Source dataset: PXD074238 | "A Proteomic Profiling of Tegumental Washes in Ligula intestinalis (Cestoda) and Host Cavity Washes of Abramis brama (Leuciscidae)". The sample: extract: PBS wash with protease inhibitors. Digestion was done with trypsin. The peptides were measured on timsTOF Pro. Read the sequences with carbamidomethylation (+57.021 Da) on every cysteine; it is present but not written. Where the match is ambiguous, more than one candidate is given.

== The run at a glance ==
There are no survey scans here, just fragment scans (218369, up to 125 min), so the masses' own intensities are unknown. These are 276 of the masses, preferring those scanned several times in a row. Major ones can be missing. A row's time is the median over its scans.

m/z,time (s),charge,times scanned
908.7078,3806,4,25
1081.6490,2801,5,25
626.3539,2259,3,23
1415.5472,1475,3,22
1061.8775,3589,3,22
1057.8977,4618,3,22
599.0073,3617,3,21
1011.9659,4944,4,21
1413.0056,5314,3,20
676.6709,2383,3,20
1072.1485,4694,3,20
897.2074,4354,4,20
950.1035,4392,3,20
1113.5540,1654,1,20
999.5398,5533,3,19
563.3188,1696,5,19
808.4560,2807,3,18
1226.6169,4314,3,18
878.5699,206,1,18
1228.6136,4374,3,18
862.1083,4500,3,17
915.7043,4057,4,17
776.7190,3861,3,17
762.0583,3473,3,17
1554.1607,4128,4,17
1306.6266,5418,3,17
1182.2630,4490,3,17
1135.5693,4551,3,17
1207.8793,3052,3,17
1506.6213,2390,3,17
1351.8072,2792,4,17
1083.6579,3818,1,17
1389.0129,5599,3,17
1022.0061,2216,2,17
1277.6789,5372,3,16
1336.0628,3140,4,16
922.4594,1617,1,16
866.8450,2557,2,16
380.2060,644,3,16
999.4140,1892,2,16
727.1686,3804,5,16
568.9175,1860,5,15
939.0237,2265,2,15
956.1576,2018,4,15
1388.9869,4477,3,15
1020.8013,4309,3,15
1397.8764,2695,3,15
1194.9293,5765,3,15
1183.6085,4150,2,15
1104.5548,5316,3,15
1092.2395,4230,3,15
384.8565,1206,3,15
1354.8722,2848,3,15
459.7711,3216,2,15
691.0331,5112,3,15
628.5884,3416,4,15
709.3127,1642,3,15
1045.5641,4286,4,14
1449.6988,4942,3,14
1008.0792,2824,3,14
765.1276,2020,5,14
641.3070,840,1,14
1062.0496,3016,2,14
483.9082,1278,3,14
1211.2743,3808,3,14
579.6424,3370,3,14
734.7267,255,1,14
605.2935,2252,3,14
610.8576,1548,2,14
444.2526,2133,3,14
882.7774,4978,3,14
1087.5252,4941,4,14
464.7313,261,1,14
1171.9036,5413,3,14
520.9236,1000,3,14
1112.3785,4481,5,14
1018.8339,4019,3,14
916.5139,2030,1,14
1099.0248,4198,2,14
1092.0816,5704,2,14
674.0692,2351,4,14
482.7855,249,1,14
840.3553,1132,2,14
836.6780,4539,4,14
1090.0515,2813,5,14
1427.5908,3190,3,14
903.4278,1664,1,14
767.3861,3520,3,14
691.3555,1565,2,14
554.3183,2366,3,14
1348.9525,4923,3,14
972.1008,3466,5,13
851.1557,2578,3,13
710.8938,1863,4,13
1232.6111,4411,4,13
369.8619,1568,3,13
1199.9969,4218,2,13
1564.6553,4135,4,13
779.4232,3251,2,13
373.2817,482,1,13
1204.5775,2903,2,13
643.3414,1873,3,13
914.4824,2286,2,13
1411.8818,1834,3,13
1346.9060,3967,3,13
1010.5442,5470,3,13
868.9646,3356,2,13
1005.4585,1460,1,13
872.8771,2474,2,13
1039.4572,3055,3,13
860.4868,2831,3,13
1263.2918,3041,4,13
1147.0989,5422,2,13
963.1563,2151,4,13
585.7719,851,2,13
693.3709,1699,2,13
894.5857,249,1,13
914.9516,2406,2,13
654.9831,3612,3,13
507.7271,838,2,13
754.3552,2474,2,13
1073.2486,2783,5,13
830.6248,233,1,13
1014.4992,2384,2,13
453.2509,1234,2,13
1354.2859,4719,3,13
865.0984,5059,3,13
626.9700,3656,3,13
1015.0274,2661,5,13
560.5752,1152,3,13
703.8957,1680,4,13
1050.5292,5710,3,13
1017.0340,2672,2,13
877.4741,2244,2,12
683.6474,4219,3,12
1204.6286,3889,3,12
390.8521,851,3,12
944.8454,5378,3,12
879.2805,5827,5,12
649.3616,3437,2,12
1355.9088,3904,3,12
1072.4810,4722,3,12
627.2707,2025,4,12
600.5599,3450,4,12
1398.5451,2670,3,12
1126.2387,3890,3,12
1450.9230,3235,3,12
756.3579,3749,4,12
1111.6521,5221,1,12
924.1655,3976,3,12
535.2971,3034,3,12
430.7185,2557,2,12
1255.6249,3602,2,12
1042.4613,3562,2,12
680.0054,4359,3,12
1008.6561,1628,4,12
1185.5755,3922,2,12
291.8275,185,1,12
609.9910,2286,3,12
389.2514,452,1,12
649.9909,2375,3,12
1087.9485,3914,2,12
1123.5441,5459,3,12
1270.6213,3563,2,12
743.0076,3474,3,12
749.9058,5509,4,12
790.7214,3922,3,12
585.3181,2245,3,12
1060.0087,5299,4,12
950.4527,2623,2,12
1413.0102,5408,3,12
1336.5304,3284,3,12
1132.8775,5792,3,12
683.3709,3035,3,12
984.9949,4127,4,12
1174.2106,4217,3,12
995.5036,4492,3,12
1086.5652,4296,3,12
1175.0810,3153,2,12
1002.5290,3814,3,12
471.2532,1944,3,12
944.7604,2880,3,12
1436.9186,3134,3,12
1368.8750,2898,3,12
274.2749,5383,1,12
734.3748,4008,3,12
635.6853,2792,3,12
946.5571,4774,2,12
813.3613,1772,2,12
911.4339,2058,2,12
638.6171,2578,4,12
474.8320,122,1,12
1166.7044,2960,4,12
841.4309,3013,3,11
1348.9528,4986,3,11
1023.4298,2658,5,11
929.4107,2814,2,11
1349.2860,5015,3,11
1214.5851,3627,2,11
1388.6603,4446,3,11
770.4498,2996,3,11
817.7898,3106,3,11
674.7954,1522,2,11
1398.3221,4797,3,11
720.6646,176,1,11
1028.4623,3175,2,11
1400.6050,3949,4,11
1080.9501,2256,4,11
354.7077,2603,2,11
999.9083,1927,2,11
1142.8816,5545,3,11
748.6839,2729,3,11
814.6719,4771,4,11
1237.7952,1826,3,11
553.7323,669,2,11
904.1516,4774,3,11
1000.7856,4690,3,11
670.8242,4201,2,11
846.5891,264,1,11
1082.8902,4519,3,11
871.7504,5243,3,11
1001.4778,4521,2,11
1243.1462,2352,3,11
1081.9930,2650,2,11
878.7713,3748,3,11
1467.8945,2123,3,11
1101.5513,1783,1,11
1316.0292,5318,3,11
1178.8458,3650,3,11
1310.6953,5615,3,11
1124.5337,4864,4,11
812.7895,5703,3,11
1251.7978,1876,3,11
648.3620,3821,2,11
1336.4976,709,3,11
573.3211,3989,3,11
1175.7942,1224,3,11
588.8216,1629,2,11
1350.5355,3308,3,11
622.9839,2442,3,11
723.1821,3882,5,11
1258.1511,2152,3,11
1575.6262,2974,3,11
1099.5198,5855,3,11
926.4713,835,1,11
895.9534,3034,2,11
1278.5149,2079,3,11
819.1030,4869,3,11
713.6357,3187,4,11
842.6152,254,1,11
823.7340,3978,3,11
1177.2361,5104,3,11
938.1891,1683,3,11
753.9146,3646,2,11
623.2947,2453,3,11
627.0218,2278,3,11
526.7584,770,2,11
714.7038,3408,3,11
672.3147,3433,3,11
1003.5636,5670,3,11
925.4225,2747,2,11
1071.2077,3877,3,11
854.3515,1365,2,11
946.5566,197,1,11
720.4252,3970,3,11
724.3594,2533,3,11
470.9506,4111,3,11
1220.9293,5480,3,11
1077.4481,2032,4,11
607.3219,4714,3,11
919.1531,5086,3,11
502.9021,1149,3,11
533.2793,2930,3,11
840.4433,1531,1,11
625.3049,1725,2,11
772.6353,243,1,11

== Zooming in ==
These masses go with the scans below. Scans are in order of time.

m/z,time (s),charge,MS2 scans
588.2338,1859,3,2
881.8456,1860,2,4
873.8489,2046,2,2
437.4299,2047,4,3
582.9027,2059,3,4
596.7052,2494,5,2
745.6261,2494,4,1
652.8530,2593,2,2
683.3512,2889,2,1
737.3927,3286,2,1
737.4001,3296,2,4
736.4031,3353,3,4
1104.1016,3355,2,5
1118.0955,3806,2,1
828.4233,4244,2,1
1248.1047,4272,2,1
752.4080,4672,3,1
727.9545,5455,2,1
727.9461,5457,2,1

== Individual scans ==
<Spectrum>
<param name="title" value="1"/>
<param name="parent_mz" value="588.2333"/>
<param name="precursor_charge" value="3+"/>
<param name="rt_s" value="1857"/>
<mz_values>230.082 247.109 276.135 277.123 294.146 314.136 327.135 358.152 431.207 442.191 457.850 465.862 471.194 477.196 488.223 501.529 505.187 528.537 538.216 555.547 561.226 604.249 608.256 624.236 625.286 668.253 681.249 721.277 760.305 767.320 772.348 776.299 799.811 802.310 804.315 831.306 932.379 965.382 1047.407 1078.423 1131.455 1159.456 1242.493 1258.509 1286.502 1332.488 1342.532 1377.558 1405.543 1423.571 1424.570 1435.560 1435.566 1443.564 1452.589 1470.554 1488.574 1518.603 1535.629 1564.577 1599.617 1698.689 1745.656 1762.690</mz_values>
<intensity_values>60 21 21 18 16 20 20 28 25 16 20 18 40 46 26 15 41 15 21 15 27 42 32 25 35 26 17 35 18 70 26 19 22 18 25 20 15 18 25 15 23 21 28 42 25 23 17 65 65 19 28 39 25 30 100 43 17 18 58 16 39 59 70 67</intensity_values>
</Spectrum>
Peptide call: YM[Oxidation]GHYYCFHGHQF 0.85 / YMGH[Oxidation]YYCFHGHQF 0.10
Ions assigned (first sequence): b2-CH4SO = 247.11 | y2-H2O = 276.14 | y2-NH3 = 277.12 | y2 = 294.15 | internal-GHY = 358.15 | y3 = 431.21 | y10(3+) = 465.86 | y4-NH3 = 471.19 | y4 = 488.22 | b4 = 505.19 | b5-CH4SO = 604.25 | y5-NH3 = 608.26 | y5 = 625.29 | b5 = 668.25 | y6 = 772.35 | b6 = 831.31 | y7 = 932.38 | y8-NH3 = 1078.42 | y9 = 1258.51 | b10 = 1332.49 | b11-CH4SO = 1405.54 | y11-NH3 = 1435.57 | y11 = 1452.59 | y12-CH4SO = 1535.63 | y12 = 1599.62 | prec = 1762.69

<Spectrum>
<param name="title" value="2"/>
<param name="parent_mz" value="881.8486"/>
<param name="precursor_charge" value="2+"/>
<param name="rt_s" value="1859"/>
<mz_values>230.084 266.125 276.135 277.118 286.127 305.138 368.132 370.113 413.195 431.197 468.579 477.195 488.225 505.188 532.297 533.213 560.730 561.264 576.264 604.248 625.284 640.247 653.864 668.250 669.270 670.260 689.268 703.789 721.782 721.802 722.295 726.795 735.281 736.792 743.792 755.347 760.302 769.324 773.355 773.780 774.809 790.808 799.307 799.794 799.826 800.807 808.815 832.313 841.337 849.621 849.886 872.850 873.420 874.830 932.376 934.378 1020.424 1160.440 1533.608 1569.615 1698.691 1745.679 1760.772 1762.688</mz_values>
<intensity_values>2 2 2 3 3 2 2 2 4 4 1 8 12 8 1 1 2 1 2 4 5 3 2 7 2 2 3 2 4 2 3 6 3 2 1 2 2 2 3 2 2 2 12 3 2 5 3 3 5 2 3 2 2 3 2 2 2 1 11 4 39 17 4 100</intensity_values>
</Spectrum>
Same neutral mass as scan 1, at another charge and at about the same time. Recurring here: that scan's b4, b5, y3, y4, y5 and y7.
Peptide call: YM[Oxidation]GHYYCFHGHQF 0.98
Ions assigned: y2-H2O = 276.14 | y2-NH3 = 277.12 | b3 = 368.13 | y3-H2O = 413.20 | y3 = 431.20 | y4 = 488.23 | b4 = 505.19 | b5-CH4SO = 604.25 | y5 = 625.28 | b5 = 668.25 | y11(2+) = 726.80 | b11(2+) = 735.28 | b12-NH3(2+) = 790.81 | b12(2+) = 799.31 | prec-H2O(2+) = 872.85 | y7 = 932.38 | b12-CH4SO = 1533.61 | prec = 1762.69

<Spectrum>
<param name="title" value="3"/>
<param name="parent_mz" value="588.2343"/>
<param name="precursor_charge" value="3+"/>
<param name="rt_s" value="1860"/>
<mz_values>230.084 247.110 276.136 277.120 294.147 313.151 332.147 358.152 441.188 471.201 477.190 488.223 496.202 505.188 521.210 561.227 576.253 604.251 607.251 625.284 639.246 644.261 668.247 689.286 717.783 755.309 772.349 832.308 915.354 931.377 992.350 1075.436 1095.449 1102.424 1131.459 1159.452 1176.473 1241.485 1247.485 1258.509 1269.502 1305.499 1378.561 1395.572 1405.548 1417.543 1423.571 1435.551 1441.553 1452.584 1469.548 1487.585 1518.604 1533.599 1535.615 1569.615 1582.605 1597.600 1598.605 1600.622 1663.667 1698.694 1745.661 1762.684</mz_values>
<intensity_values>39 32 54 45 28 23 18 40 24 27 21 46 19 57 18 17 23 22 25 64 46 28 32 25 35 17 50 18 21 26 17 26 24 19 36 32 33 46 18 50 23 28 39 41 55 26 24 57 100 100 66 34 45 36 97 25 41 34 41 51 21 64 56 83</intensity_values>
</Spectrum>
The same neutral mass as scan 2, at another charge and at about the same time. Recurring here: that scan's b4, b5, y4 and y5.
Peptide call: YM[Oxidation]GHYYCFHGHQF 0.85 / YMGH[Oxidation]YYCFHGHQF 0.15
Ions assigned (first sequence): y2-H2O = 276.14 | y2-NH3 = 277.12 | y2 = 294.15 | y5(2+) = 313.15 | internal-HGH = 332.15 | internal-GHY = 358.15 | b4-CH4SO = 441.19 | y4-NH3 = 471.20 | a4 = 477.19 | y4 = 488.22 | b4 = 505.19 | b5-CH4SO = 604.25 | y5 = 625.28 | b5 = 668.25 | y6 = 772.35 | y7-NH3 = 915.35 | y8 = 1095.45 | y9-NH3 = 1241.49 | y9 = 1258.51 | y10-NH3 = 1378.56 | y10 = 1395.57 | b11-CH4SO = 1405.55 | y11-NH3 = 1435.55 | a11 = 1441.55 | y11 = 1452.58 | b11 = 1469.55 | a12 = 1569.62 | y12-NH3 = 1582.61 | b12 = 1597.60 | b12 isotope = 1598.61 | prec = 1762.68

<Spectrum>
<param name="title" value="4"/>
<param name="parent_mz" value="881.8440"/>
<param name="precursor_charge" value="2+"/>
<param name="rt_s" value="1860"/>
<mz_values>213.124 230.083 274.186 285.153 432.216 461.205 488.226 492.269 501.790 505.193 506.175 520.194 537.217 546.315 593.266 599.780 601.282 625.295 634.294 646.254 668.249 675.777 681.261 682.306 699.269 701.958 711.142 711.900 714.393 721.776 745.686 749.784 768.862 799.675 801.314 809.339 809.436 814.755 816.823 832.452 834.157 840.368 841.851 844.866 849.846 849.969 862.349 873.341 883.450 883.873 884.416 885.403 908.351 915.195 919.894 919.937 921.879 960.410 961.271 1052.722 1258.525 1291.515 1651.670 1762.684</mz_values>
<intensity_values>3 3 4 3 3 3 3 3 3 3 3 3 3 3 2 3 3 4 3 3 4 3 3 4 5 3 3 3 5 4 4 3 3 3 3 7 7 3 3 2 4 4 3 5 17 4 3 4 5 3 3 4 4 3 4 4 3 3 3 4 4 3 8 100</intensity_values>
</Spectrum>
Peptide call: YM[Oxidation]GHYYCFHGHQF 0.45 / YMGH[Oxidation]YYCFHGHQF 0.10 / other 0.45
Ions assigned (first sequence): y4 = 488.23 | b4 = 505.19 | y5 = 625.30 | b5 = 668.25 | prec-NH3(2+) = 873.34 | y9 = 1258.53

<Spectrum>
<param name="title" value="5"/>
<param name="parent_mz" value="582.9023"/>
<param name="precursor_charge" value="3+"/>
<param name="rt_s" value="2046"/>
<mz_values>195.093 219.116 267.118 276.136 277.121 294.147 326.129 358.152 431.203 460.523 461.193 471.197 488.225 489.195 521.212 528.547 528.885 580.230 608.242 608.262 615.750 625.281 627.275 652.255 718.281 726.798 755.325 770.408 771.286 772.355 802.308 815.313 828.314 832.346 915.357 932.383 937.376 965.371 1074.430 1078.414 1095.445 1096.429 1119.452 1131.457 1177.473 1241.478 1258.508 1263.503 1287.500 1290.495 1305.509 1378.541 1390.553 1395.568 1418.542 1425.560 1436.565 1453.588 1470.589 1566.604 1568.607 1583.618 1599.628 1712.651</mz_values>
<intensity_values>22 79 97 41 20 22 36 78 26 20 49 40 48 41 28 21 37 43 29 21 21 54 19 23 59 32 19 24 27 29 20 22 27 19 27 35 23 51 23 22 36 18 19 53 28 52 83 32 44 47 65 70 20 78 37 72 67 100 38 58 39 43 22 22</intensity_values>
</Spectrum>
Relative to scan 1, this peptide measures about 15.99 Da lighter. The peaks in common include that scan's y2, y3, y4, y5, y6, y7 and y9. Moved by the same mass: that scan's b4 to 489.20, b5 to 652.26, b6 to 815.31, y12 to 1583.62.
Peptide call: YMGHYYCFHGHQF 0.99
Ions assigned: a2 = 267.12 | y2-H2O = 276.14 | y2-NH3 = 277.12 | y2 = 294.15 | internal-MGH = 326.13 | internal-GHY = 358.15 | y3 = 431.20 | a4 = 461.19 | y4-NH3 = 471.20 | y4 = 488.23 | b4 = 489.20 | internal-GHYY = 521.21 | y12(3+) = 528.55 | y12(3+) isotope = 528.89 | y5-NH3 = 608.26 | y5 = 625.28 | b5 = 652.26 | b11-H2O(2+) = 718.28 | y11(2+) = 726.80 | y6-NH3 = 755.33 | y6 = 772.36 | b6 = 815.31 | y7-NH3 = 915.36 | y7 = 932.38 | y8-NH3 = 1078.41 | y8 = 1095.45 | y9 = 1258.51 | y10-NH3 = 1378.54 | y10 = 1395.57 | y12-NH3 = 1566.60 | y12 = 1583.62

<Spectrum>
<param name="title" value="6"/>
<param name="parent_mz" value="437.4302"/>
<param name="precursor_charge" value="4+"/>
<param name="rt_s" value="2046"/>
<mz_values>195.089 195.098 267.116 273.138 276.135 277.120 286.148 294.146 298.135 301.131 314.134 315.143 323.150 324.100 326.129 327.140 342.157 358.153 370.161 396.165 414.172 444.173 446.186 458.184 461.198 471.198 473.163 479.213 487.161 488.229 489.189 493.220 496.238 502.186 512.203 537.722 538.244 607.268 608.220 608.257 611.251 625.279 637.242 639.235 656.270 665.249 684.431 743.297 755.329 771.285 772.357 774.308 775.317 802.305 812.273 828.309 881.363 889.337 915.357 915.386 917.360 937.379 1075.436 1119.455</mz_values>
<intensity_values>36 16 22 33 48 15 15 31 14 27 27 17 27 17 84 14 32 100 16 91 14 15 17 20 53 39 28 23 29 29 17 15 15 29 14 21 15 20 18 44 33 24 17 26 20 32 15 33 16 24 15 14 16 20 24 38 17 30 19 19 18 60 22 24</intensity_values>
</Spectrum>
The same neutral mass as scan 5, in a different charge state and at about the same time. The peaks in common include scan 5's b4, y2, y4, y5 and y6.
Peptide call: YMGHYYCFHGHQF 0.90
Ions assigned: a2 = 267.12 | y2-H2O = 276.14 | y2-NH3 = 277.12 | y2 = 294.15 | y3-NH3 = 414.17 | y7-NH3(2+) = 458.18 | a4 = 461.20 | y4-NH3 = 471.20 | y4 = 488.23 | b4 = 489.19 | y5-NH3 = 608.26 | y5 = 625.28 | y6-NH3 = 755.33 | y6 = 772.36 | y7-NH3 = 915.36

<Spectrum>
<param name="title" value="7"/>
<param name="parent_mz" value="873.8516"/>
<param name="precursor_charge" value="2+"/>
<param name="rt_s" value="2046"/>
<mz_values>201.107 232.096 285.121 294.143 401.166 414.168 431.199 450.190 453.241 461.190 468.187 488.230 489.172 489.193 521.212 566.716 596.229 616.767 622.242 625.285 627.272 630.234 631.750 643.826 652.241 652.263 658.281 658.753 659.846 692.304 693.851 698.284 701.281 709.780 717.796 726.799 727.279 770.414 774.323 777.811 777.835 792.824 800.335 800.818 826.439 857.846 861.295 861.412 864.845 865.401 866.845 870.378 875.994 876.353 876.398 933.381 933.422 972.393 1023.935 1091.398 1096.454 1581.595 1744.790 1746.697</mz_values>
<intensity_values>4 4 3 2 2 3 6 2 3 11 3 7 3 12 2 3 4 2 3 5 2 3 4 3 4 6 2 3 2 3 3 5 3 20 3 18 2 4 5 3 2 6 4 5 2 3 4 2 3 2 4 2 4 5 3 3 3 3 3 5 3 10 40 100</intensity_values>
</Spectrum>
Same neutral mass as scan 6, at another charge and at about the same time. Shared peaks include scan 6's b4, y2, y4 and y5.
Peptide call: YMGHYYCFHGHQF 0.99
Ions assigned: y2 = 294.14 | y3 = 431.20 | y4 = 488.23 | b4 = 489.19 | internal-GHYY = 521.21 | y5 = 625.29 | b9(2+) = 630.23 | b5 = 652.26 | b10(2+) = 658.75 | y10(2+) = 698.28 | y11(2+) = 726.80 | b11(2+) = 727.28 | prec-H2O(2+) = 864.85 | b12 = 1581.60 | prec = 1746.70

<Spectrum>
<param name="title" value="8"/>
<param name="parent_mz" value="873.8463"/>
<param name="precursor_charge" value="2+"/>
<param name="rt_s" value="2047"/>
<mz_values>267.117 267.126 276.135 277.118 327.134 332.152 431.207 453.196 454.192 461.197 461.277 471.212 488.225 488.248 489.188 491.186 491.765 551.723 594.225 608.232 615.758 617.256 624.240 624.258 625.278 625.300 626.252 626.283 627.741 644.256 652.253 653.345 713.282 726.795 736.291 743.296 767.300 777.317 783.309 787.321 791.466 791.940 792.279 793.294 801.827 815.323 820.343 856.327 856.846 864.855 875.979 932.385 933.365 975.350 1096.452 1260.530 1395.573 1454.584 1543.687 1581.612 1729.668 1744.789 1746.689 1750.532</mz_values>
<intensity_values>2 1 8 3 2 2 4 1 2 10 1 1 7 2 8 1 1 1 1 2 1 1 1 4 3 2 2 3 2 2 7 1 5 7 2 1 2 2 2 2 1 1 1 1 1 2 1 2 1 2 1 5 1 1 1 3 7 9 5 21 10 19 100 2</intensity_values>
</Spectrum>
Same neutral mass as scan 5, at another charge and at about the same time. The peaks in common include scan 5's b5, b6, y3, y4, y5, y7, y10 and y11(2+).
Peptide call: YMGHYYCFHGHQF 0.99
Ions assigned: a2 = 267.12 | y2-H2O = 276.14 | y2-NH3 = 277.12 | y3 = 431.21 | a4 = 461.20 | y4 = 488.23 | b4 = 489.19 | internal-YCFH = 608.23 | a5 = 624.26 | y5 = 625.28 | b5 = 652.25 | y11(2+) = 726.80 | a6 = 787.32 | b6 = 815.32 | prec-H2O(2+) = 864.86 | y7 = 932.39 | b7 = 975.35 | y10 = 1395.57 | b12 = 1581.61 | prec = 1746.69

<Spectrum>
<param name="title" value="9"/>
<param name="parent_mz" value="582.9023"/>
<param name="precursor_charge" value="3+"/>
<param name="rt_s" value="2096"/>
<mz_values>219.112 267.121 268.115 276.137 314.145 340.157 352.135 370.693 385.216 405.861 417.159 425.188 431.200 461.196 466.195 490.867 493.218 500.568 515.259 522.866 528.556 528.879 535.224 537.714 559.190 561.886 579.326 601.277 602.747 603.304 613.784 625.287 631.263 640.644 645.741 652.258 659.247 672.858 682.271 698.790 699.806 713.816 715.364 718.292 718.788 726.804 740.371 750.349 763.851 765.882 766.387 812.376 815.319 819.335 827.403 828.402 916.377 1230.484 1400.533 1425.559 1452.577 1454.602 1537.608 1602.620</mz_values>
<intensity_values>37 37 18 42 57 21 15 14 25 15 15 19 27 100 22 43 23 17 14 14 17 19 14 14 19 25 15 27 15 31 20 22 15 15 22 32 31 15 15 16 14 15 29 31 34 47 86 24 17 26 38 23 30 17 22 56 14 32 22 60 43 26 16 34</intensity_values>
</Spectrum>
Same precursor as scan 5. Shared peaks include scan 5's b5, b6, y3, y5 and y11(2+).
Peptide call: YMGHYYCFHGHQF 0.98
Ions assigned: a2 = 267.12 | y2-H2O = 276.14 | b3 = 352.14 | y3 = 431.20 | y5 = 625.29 | b5 = 652.26 | y11-NH3(2+) = 718.29 | y11-NH3(2+) isotope = 718.79 | y11(2+) = 726.80 | b6 = 815.32 | y11 = 1452.58

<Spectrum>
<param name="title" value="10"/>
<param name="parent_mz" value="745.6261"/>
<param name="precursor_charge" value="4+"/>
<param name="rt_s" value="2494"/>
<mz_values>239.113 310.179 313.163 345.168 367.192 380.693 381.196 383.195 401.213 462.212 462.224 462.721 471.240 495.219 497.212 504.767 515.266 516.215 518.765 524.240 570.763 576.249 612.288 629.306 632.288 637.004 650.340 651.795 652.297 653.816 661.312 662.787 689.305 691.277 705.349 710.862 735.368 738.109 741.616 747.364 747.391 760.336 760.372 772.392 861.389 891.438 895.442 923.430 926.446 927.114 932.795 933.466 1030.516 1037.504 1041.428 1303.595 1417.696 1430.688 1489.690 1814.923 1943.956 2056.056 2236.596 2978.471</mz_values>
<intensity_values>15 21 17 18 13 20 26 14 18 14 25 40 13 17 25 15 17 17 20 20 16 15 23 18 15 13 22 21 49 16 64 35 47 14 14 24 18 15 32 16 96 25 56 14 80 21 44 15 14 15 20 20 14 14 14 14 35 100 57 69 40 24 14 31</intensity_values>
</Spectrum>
Peptide call: ALSDHHVYLEGTLLKPNMVTAGHSCTK 0.99
Ions assigned: y4-H2O(2+) = 239.11 | b7(2+) = 380.69 | b8(2+) = 462.22 | internal-KPNM = 471.24 | y4 = 495.22 | y14(3+) = 515.27 | b9(2+) = 518.77 | b5 = 524.24 | y5 = 632.29 | y12(2+) = 651.80 | b6 = 661.31 | y6 = 689.31 | y7 = 760.34 | b7 = 760.37 | y14(2+) = 772.39 | y8 = 861.39 | a8 = 895.44 | b8 = 923.43 | y13 = 1430.69 | y17 = 1814.92 | y18 = 1943.96

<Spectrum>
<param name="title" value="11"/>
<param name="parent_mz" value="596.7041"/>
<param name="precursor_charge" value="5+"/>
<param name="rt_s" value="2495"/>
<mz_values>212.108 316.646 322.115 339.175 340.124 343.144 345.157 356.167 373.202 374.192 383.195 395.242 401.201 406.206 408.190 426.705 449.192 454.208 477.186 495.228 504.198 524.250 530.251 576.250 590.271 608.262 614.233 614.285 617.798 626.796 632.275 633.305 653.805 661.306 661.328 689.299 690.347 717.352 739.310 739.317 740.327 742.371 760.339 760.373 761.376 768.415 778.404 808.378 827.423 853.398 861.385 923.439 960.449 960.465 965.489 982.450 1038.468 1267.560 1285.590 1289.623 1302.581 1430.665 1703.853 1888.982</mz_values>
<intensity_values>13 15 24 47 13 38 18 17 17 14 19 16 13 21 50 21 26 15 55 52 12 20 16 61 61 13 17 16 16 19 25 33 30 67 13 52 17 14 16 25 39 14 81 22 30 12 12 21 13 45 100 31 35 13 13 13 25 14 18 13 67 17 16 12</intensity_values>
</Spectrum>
The same neutral mass as scan 10, at another charge and at about the same time. Shared peaks include that scan's b7, b8, y4, y5, y6, y7, y8 and y13.
Peptide call: ALSDHHVYLEGTLLKPNMVTAGHSCTK 0.99
Ions assigned: y5(2+) = 316.65 | internal-SDH-H2O = 322.12 | internal-SDH = 340.12 | internal-PNM = 343.14 | y6(2+) = 345.16 | internal-HHV = 374.19 | internal-LEGT = 401.20 | y3 = 408.19 | internal-SDHH = 477.19 | y4 = 495.23 | b5 = 524.25 | y5 = 632.28 | a6 = 633.31 | b6 = 661.31 | y6 = 689.30 | b7-H2O = 742.37 | y7 = 760.34 | b7 = 760.37 | y8 = 861.39 | b8 = 923.44 | y9 = 960.45 | y12-NH3 = 1285.59 | y12 = 1302.58 | y13 = 1430.67 | b17 = 1888.98

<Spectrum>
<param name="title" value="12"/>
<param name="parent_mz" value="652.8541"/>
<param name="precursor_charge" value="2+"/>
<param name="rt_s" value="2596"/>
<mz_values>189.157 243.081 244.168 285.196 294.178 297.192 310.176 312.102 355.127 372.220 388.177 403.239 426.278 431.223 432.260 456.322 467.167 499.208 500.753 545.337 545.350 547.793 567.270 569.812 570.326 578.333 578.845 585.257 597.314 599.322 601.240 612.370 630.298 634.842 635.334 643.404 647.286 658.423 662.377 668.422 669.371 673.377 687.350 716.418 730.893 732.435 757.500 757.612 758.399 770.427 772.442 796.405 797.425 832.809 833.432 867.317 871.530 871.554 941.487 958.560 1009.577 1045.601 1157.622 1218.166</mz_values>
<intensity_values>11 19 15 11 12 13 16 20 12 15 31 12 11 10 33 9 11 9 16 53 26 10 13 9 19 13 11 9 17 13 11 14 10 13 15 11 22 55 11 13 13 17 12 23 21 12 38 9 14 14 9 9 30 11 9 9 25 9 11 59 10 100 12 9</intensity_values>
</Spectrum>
Peptide call: MQSSNVLISGLR 0.99
Ions assigned: b2-NH3 = 243.08 | y4 = 432.26 | y5 = 545.34 | y11-H2O(2+) = 578.33 | b6 = 647.29 | y6 = 658.42 | y7 = 757.50 | y8 = 871.53 | y9 = 958.56 | y10 = 1045.60

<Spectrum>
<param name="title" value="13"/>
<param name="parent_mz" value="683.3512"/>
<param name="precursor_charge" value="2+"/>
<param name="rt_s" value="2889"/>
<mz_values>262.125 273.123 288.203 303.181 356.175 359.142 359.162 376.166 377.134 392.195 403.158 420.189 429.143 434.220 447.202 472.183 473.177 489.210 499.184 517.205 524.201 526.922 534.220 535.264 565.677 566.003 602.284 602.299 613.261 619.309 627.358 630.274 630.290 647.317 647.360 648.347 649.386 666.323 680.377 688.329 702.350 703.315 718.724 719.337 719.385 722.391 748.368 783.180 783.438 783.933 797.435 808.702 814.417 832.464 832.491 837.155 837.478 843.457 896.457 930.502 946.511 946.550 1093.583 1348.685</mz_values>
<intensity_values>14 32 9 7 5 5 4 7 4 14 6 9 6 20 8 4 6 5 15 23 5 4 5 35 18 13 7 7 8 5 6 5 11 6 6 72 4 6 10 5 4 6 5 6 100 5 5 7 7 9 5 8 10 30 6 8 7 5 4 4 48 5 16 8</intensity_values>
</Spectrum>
Peptide call: SANFNLALTMQR 0.99
Ions assigned: b3 = 273.12 | y2 = 303.18 | a4 = 392.20 | b4-NH3 = 403.16 | b4 = 420.19 | y3 = 434.22 | b5-NH3 = 517.21 | b5 = 534.22 | y4 = 535.26 | b6-NH3 = 630.29 | b6 = 647.32 | y5 = 648.35 | y6-NH3 = 702.35 | y6 = 719.39 | b8-NH3 = 814.42 | y7 = 832.46 | y8 = 946.51 | y9 = 1093.58

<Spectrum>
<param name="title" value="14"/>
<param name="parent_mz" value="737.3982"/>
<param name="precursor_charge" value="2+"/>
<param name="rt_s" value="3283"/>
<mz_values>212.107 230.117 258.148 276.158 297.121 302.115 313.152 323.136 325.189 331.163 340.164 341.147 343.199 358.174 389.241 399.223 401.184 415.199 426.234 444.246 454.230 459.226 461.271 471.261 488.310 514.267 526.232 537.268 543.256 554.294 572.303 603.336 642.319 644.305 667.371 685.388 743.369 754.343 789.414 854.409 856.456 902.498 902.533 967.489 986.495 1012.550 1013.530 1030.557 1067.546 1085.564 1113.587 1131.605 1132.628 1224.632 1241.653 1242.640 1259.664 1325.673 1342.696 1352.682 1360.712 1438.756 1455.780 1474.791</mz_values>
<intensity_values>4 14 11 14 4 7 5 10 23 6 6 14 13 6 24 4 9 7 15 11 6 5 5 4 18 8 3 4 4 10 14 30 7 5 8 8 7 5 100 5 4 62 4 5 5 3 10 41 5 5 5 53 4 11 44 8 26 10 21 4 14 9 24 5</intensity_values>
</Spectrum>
Peptide call: LTQS[Formyl]KVWDVIEK 0.70 / LTQSK[Formyl]VWDVIEK 0.20
Ions assigned (first sequence): y2-H2O = 258.15 | y2 = 276.16 | internal-WD = 302.12 | b3-H2O = 325.19 | b3 = 343.20 | y3 = 389.24 | internal-VWD = 401.18 | y4 = 488.31 | internal-WDVI = 514.27 | y5 = 603.34 | b6 = 685.39 | y6 = 789.41 | b8 = 986.50 | b9-H2O = 1067.55 | b9 = 1085.56 | y9-H2O = 1113.59 | y9 = 1131.61 | y10-H2O = 1241.65 | y10-NH3 = 1242.64 | y10 = 1259.66 | y11-H2O = 1342.70 | y11 = 1360.71

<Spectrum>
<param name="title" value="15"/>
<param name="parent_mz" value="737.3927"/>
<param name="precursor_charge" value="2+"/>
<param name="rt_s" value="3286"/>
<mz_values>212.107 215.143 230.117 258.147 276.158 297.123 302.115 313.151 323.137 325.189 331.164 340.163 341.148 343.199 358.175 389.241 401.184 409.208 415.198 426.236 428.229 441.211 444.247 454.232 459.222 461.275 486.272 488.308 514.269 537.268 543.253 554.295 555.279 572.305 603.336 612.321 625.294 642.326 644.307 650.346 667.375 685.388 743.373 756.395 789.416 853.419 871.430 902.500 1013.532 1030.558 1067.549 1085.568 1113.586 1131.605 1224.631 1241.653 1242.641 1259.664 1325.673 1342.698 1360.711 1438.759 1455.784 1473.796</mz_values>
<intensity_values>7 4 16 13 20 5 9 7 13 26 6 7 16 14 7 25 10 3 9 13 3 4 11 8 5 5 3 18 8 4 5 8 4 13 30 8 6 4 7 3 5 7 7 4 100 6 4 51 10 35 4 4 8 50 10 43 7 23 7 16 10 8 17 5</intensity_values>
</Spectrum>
Peptide call: LTQSK[Formyl]VWDVIEK 0.50 / LTQS[Formyl]KVWDVIEK 0.35
Ions assigned (first sequence): y2-H2O = 258.15 | y2 = 276.16 | internal-WD = 302.12 | b3-H2O = 325.19 | b3 = 343.20 | y3 = 389.24 | internal-VWD = 401.18 | y4 = 488.31 | internal-WDVI = 514.27 | y5 = 603.34 | b6-H2O = 667.38 | b6 = 685.39 | y6 = 789.42 | b9-H2O = 1067.55 | b9 = 1085.57 | y9-H2O = 1113.59 | y9 = 1131.61 | y10-H2O = 1241.65 | y10-NH3 = 1242.64 | y10 = 1259.66 | y11-H2O = 1342.70 | y11 = 1360.71 | prec = 1473.80

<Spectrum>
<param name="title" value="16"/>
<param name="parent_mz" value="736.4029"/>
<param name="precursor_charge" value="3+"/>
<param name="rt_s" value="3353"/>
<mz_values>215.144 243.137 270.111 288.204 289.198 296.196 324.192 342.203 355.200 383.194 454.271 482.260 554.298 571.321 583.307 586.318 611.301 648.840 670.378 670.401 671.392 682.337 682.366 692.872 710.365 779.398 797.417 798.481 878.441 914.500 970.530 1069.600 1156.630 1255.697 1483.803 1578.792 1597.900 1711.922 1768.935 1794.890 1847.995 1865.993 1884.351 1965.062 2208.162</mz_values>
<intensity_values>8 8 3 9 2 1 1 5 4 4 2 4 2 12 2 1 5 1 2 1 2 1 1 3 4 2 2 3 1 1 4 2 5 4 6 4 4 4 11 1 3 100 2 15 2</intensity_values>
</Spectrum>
Peptide call: EIVPGDIVEVSVGDKVPADIR 0.99
Ions assigned: b2 = 243.14 | y2 = 288.20 | b3-H2O = 324.19 | b3 = 342.20 | internal-PGDI = 383.19 | internal-PGDIV = 482.26 | y5-NH3 = 554.30 | y5 = 571.32 | a6 = 583.31 | b6 = 611.30 | y6 = 670.38 | y13(2+) = 692.87 | y7 = 798.48 | y9 = 970.53 | y10 = 1069.60 | y11 = 1156.63 | y12 = 1255.70 | y14 = 1483.80 | y16 = 1711.92 | y17 = 1768.94 | y18-H2O = 1848.00 | y18 = 1865.99 | y19 = 1965.06

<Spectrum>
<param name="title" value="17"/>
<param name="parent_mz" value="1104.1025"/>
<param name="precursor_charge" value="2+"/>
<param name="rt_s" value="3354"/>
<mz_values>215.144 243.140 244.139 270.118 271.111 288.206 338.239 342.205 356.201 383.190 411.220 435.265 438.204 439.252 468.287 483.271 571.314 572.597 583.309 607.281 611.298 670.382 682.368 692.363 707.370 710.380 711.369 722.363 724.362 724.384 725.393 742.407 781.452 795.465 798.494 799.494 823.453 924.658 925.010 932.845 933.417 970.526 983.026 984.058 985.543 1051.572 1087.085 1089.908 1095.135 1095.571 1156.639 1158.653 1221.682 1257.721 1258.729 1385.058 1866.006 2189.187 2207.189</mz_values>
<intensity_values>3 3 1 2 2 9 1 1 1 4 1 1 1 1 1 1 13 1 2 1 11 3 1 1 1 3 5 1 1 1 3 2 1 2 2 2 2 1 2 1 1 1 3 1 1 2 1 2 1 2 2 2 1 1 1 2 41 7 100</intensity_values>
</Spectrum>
Same neutral mass as scan 16, in a different charge state and at about the same time. Shared peaks include that scan's b6, y2, y5, y6, y7, y9, y11 and y18.
Peptide call: EIVPGDIVEVSVGDKVPADIR 0.99
Ions assigned: y2 = 288.21 | b3 = 342.21 | internal-PGDI = 383.19 | b4 = 439.25 | y5 = 571.31 | a6 = 583.31 | b6 = 611.30 | y6 = 670.38 | b7 = 724.38 | y14(2+) = 742.41 | y7-NH3 = 781.45 | y7 = 798.49 | b8 = 823.45 | y9 = 970.53 | y19(2+) = 983.03 | b10 = 1051.57 | prec-NH3(2+) = 1095.57 | y11 = 1156.64 | y18 = 1866.01 | prec = 2207.19

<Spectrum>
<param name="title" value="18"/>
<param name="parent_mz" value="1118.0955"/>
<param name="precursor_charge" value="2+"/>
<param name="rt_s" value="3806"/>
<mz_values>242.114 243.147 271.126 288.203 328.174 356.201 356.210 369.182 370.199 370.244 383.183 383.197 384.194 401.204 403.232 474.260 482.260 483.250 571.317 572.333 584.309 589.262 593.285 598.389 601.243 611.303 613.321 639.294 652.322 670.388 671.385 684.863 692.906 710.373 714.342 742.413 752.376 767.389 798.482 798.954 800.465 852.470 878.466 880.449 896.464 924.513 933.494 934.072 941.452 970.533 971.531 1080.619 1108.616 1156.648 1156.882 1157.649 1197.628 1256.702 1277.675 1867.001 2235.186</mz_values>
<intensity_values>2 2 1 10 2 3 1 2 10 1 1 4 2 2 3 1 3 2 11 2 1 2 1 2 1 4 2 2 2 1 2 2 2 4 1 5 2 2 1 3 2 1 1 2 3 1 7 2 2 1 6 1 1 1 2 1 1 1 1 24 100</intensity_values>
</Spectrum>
Against scan 17, the neutral mass is about 27.99 Da heavier. Recurring here: scan 17's y2, y5, y6, y7, y9, y11 and y14(2+). Shifted by that mass: that scan's b3 to 370.20, b6 to 639.29, b7 to 752.38.
Peptide call: [Formyl]-EIVPGDIVEVSVGDKVPADIR 0.85 / other 0.15
Ions assigned: b2 = 271.13 | y2 = 288.20 | b3 = 370.20 | y3 = 403.23 | y4 = 474.26 | internal-PGDIV = 482.26 | y5 = 571.32 | a6 = 611.30 | b6 = 639.29 | y6 = 670.39 | y14(2+) = 742.41 | b7 = 752.38 | y7 = 798.48 | y15(2+) = 798.95 | y18-H2O(2+) = 924.51 | y18(2+) = 933.49 | y9 = 970.53 | y11 = 1156.65 | y11 isotope = 1157.65 | prec = 2235.19

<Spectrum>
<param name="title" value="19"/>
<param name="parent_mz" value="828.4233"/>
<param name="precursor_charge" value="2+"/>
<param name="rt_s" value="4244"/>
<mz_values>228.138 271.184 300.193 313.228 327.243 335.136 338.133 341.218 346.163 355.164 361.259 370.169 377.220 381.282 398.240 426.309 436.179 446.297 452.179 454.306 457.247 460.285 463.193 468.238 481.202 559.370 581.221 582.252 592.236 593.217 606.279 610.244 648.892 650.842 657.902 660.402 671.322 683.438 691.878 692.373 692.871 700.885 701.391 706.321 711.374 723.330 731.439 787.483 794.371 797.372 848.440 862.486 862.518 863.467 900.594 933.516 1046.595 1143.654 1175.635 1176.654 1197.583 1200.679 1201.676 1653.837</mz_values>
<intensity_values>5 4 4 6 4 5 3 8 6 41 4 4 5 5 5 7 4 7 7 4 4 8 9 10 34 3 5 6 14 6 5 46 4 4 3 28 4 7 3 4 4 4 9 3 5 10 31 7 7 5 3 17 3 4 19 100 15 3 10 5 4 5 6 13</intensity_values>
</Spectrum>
Peptide call: YSSE[Methyl]EIAMATVTALR 0.85 / other 0.15
Ions assigned: b3 = 338.13 | y4 = 460.29 | b4 = 481.20 | b5-H2O = 592.24 | b5 = 610.24 | y12-H2O(2+) = 650.84 | y6 = 660.40 | b6 = 723.33 | y7 = 731.44 | b7 = 794.37 | y8 = 862.49 | y9 = 933.52 | y10 = 1046.60 | y11 = 1175.64

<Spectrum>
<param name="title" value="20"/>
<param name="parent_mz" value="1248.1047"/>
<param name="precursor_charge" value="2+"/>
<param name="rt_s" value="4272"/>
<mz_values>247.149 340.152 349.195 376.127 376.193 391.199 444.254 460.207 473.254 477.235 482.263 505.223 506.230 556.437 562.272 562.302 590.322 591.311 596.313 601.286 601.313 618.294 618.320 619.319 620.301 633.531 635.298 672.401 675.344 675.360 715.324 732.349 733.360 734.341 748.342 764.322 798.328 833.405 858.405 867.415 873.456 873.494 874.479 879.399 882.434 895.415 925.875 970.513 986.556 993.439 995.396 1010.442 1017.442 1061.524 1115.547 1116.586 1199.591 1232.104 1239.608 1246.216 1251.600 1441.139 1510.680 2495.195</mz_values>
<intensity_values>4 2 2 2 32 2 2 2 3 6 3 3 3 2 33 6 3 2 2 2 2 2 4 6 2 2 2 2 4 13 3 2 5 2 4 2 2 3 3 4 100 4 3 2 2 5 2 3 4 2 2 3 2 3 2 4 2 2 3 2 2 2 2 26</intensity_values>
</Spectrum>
Peptide call: VFEEINYDLQEELPTLWNSR 0.99
Ions assigned: b3 = 376.19 | internal-INY = 391.20 | a4 = 477.24 | b4 = 505.22 | y4 = 562.27 | a5 = 590.32 | b5 = 618.32 | y5 = 675.36 | b6-NH3 = 715.32 | b6 = 732.35 | y7 = 873.46 | y14(2+) = 882.43 | b7 = 895.42 | y8 = 986.56 | b8-NH3 = 993.44 | b8 = 1010.44 | prec-NH3(2+) = 1239.61 | b10 = 1251.60 | prec = 2495.20

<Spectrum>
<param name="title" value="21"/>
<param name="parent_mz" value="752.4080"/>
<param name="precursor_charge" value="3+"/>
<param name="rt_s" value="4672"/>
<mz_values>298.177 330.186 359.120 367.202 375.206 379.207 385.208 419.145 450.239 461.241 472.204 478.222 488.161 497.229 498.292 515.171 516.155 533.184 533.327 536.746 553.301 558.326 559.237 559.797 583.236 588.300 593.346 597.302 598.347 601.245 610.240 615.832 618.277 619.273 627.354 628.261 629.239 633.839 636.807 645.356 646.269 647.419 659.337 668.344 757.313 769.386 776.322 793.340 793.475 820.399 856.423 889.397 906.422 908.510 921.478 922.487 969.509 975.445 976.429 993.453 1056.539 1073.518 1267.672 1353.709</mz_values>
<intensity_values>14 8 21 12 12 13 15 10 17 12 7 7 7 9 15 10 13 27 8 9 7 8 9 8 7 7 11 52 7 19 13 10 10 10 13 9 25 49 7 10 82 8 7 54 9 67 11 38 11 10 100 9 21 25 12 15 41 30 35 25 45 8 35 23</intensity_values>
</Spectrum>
Peptide call: GSHLVVVNDLAELDFLSSIVK 0.90
Ions assigned: b9(2+) = 461.24 | y5 = 533.33 | b11(2+) = 553.30 | b6 = 593.35 | y7 = 793.48 | y8 = 908.51 | b9 = 921.48

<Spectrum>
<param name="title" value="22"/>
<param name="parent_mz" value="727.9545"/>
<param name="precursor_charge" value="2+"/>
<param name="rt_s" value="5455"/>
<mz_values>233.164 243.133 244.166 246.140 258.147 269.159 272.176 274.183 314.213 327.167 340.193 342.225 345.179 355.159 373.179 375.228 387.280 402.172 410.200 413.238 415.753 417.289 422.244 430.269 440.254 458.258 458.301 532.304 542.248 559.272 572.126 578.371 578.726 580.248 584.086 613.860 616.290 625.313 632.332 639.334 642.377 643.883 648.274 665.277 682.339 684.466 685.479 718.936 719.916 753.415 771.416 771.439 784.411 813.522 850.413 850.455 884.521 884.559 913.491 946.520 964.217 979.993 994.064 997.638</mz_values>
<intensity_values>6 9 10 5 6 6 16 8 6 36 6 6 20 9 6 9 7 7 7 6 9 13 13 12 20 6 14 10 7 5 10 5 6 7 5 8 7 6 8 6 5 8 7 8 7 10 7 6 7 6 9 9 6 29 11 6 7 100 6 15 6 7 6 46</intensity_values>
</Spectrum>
Peptide call: ISGSILAELIALVR 0.99
Ions assigned: internal-EL = 243.13 | b3 = 258.15 | y2 = 274.18 | b4-H2O = 327.17 | b4 = 345.18 | b5-H2O = 440.25 | b5 = 458.26 | y4 = 458.30 | b7 = 642.38 | y6 = 684.47 | prec-H2O(2+) = 718.94 | b8-H2O = 753.42 | b8 = 771.42 | y7 = 813.52 | b9 = 884.52 | y8 = 884.56 | y9 = 997.64

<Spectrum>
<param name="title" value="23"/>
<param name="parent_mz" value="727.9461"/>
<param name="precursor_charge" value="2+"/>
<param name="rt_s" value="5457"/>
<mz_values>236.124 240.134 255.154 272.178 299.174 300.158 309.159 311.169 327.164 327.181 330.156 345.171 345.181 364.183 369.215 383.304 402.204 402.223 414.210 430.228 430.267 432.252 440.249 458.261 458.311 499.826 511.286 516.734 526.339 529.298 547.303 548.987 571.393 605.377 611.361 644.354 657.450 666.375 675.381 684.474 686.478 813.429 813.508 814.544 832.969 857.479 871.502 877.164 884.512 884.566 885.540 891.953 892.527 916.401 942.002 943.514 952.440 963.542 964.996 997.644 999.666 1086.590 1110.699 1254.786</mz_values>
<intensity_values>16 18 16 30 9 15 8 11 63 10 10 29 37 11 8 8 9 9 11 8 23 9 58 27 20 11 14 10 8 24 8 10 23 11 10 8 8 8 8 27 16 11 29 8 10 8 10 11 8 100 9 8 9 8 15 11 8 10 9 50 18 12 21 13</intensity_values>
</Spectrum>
Same precursor as scan 22 and at about the same time. The peaks in common include that scan's b4, b5, b9, y4, y6, y7, y8 and y9.
Peptide call: ISGSILAELIALVR 0.99
Ions assigned: b3-H2O = 240.13 | b4-H2O = 327.16 | b4 = 345.18 | a5 = 430.27 | b5-H2O = 440.25 | b5 = 458.26 | y4 = 458.31 | y5 = 571.39 | y6 = 684.47 | y7 = 813.51 | b9 = 884.51 | y8 = 884.57 | y9 = 997.64 | y12 = 1254.79

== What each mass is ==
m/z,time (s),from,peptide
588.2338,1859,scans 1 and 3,YM[Oxidation]GHYYCFHGHQF (site uncertain)
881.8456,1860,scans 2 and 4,YM[Oxidation]GHYYCFHGHQF
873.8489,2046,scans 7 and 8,YMGHYYCFHGHQF
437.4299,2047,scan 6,YMGHYYCFHGHQF
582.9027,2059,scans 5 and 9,YMGHYYCFHGHQF
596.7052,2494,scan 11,ALSDHHVYLEGTLLKPNMVTAGHSCTK
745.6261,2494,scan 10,ALSDHHVYLEGTLLKPNMVTAGHSCTK
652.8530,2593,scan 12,MQSSNVLISGLR
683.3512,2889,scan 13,SANFNLALTMQR
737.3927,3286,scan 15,LTQSK[Formyl]VWDVIEK (site uncertain)
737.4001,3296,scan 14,LTQS[Formyl]KVWDVIEK (site uncertain)
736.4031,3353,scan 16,EIVPGDIVEVSVGDKVPADIR
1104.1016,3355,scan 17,EIVPGDIVEVSVGDKVPADIR
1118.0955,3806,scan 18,[Formyl]-EIVPGDIVEVSVGDKVPADIR
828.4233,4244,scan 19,YSSE[Methyl]EIAMATVTALR
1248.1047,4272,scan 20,VFEEINYDLQEELPTLWNSR
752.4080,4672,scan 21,GSHLVVVNDLAELDFLSSIVK
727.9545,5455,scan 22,ISGSILAELIALVR
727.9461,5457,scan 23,ISGSILAELIALVR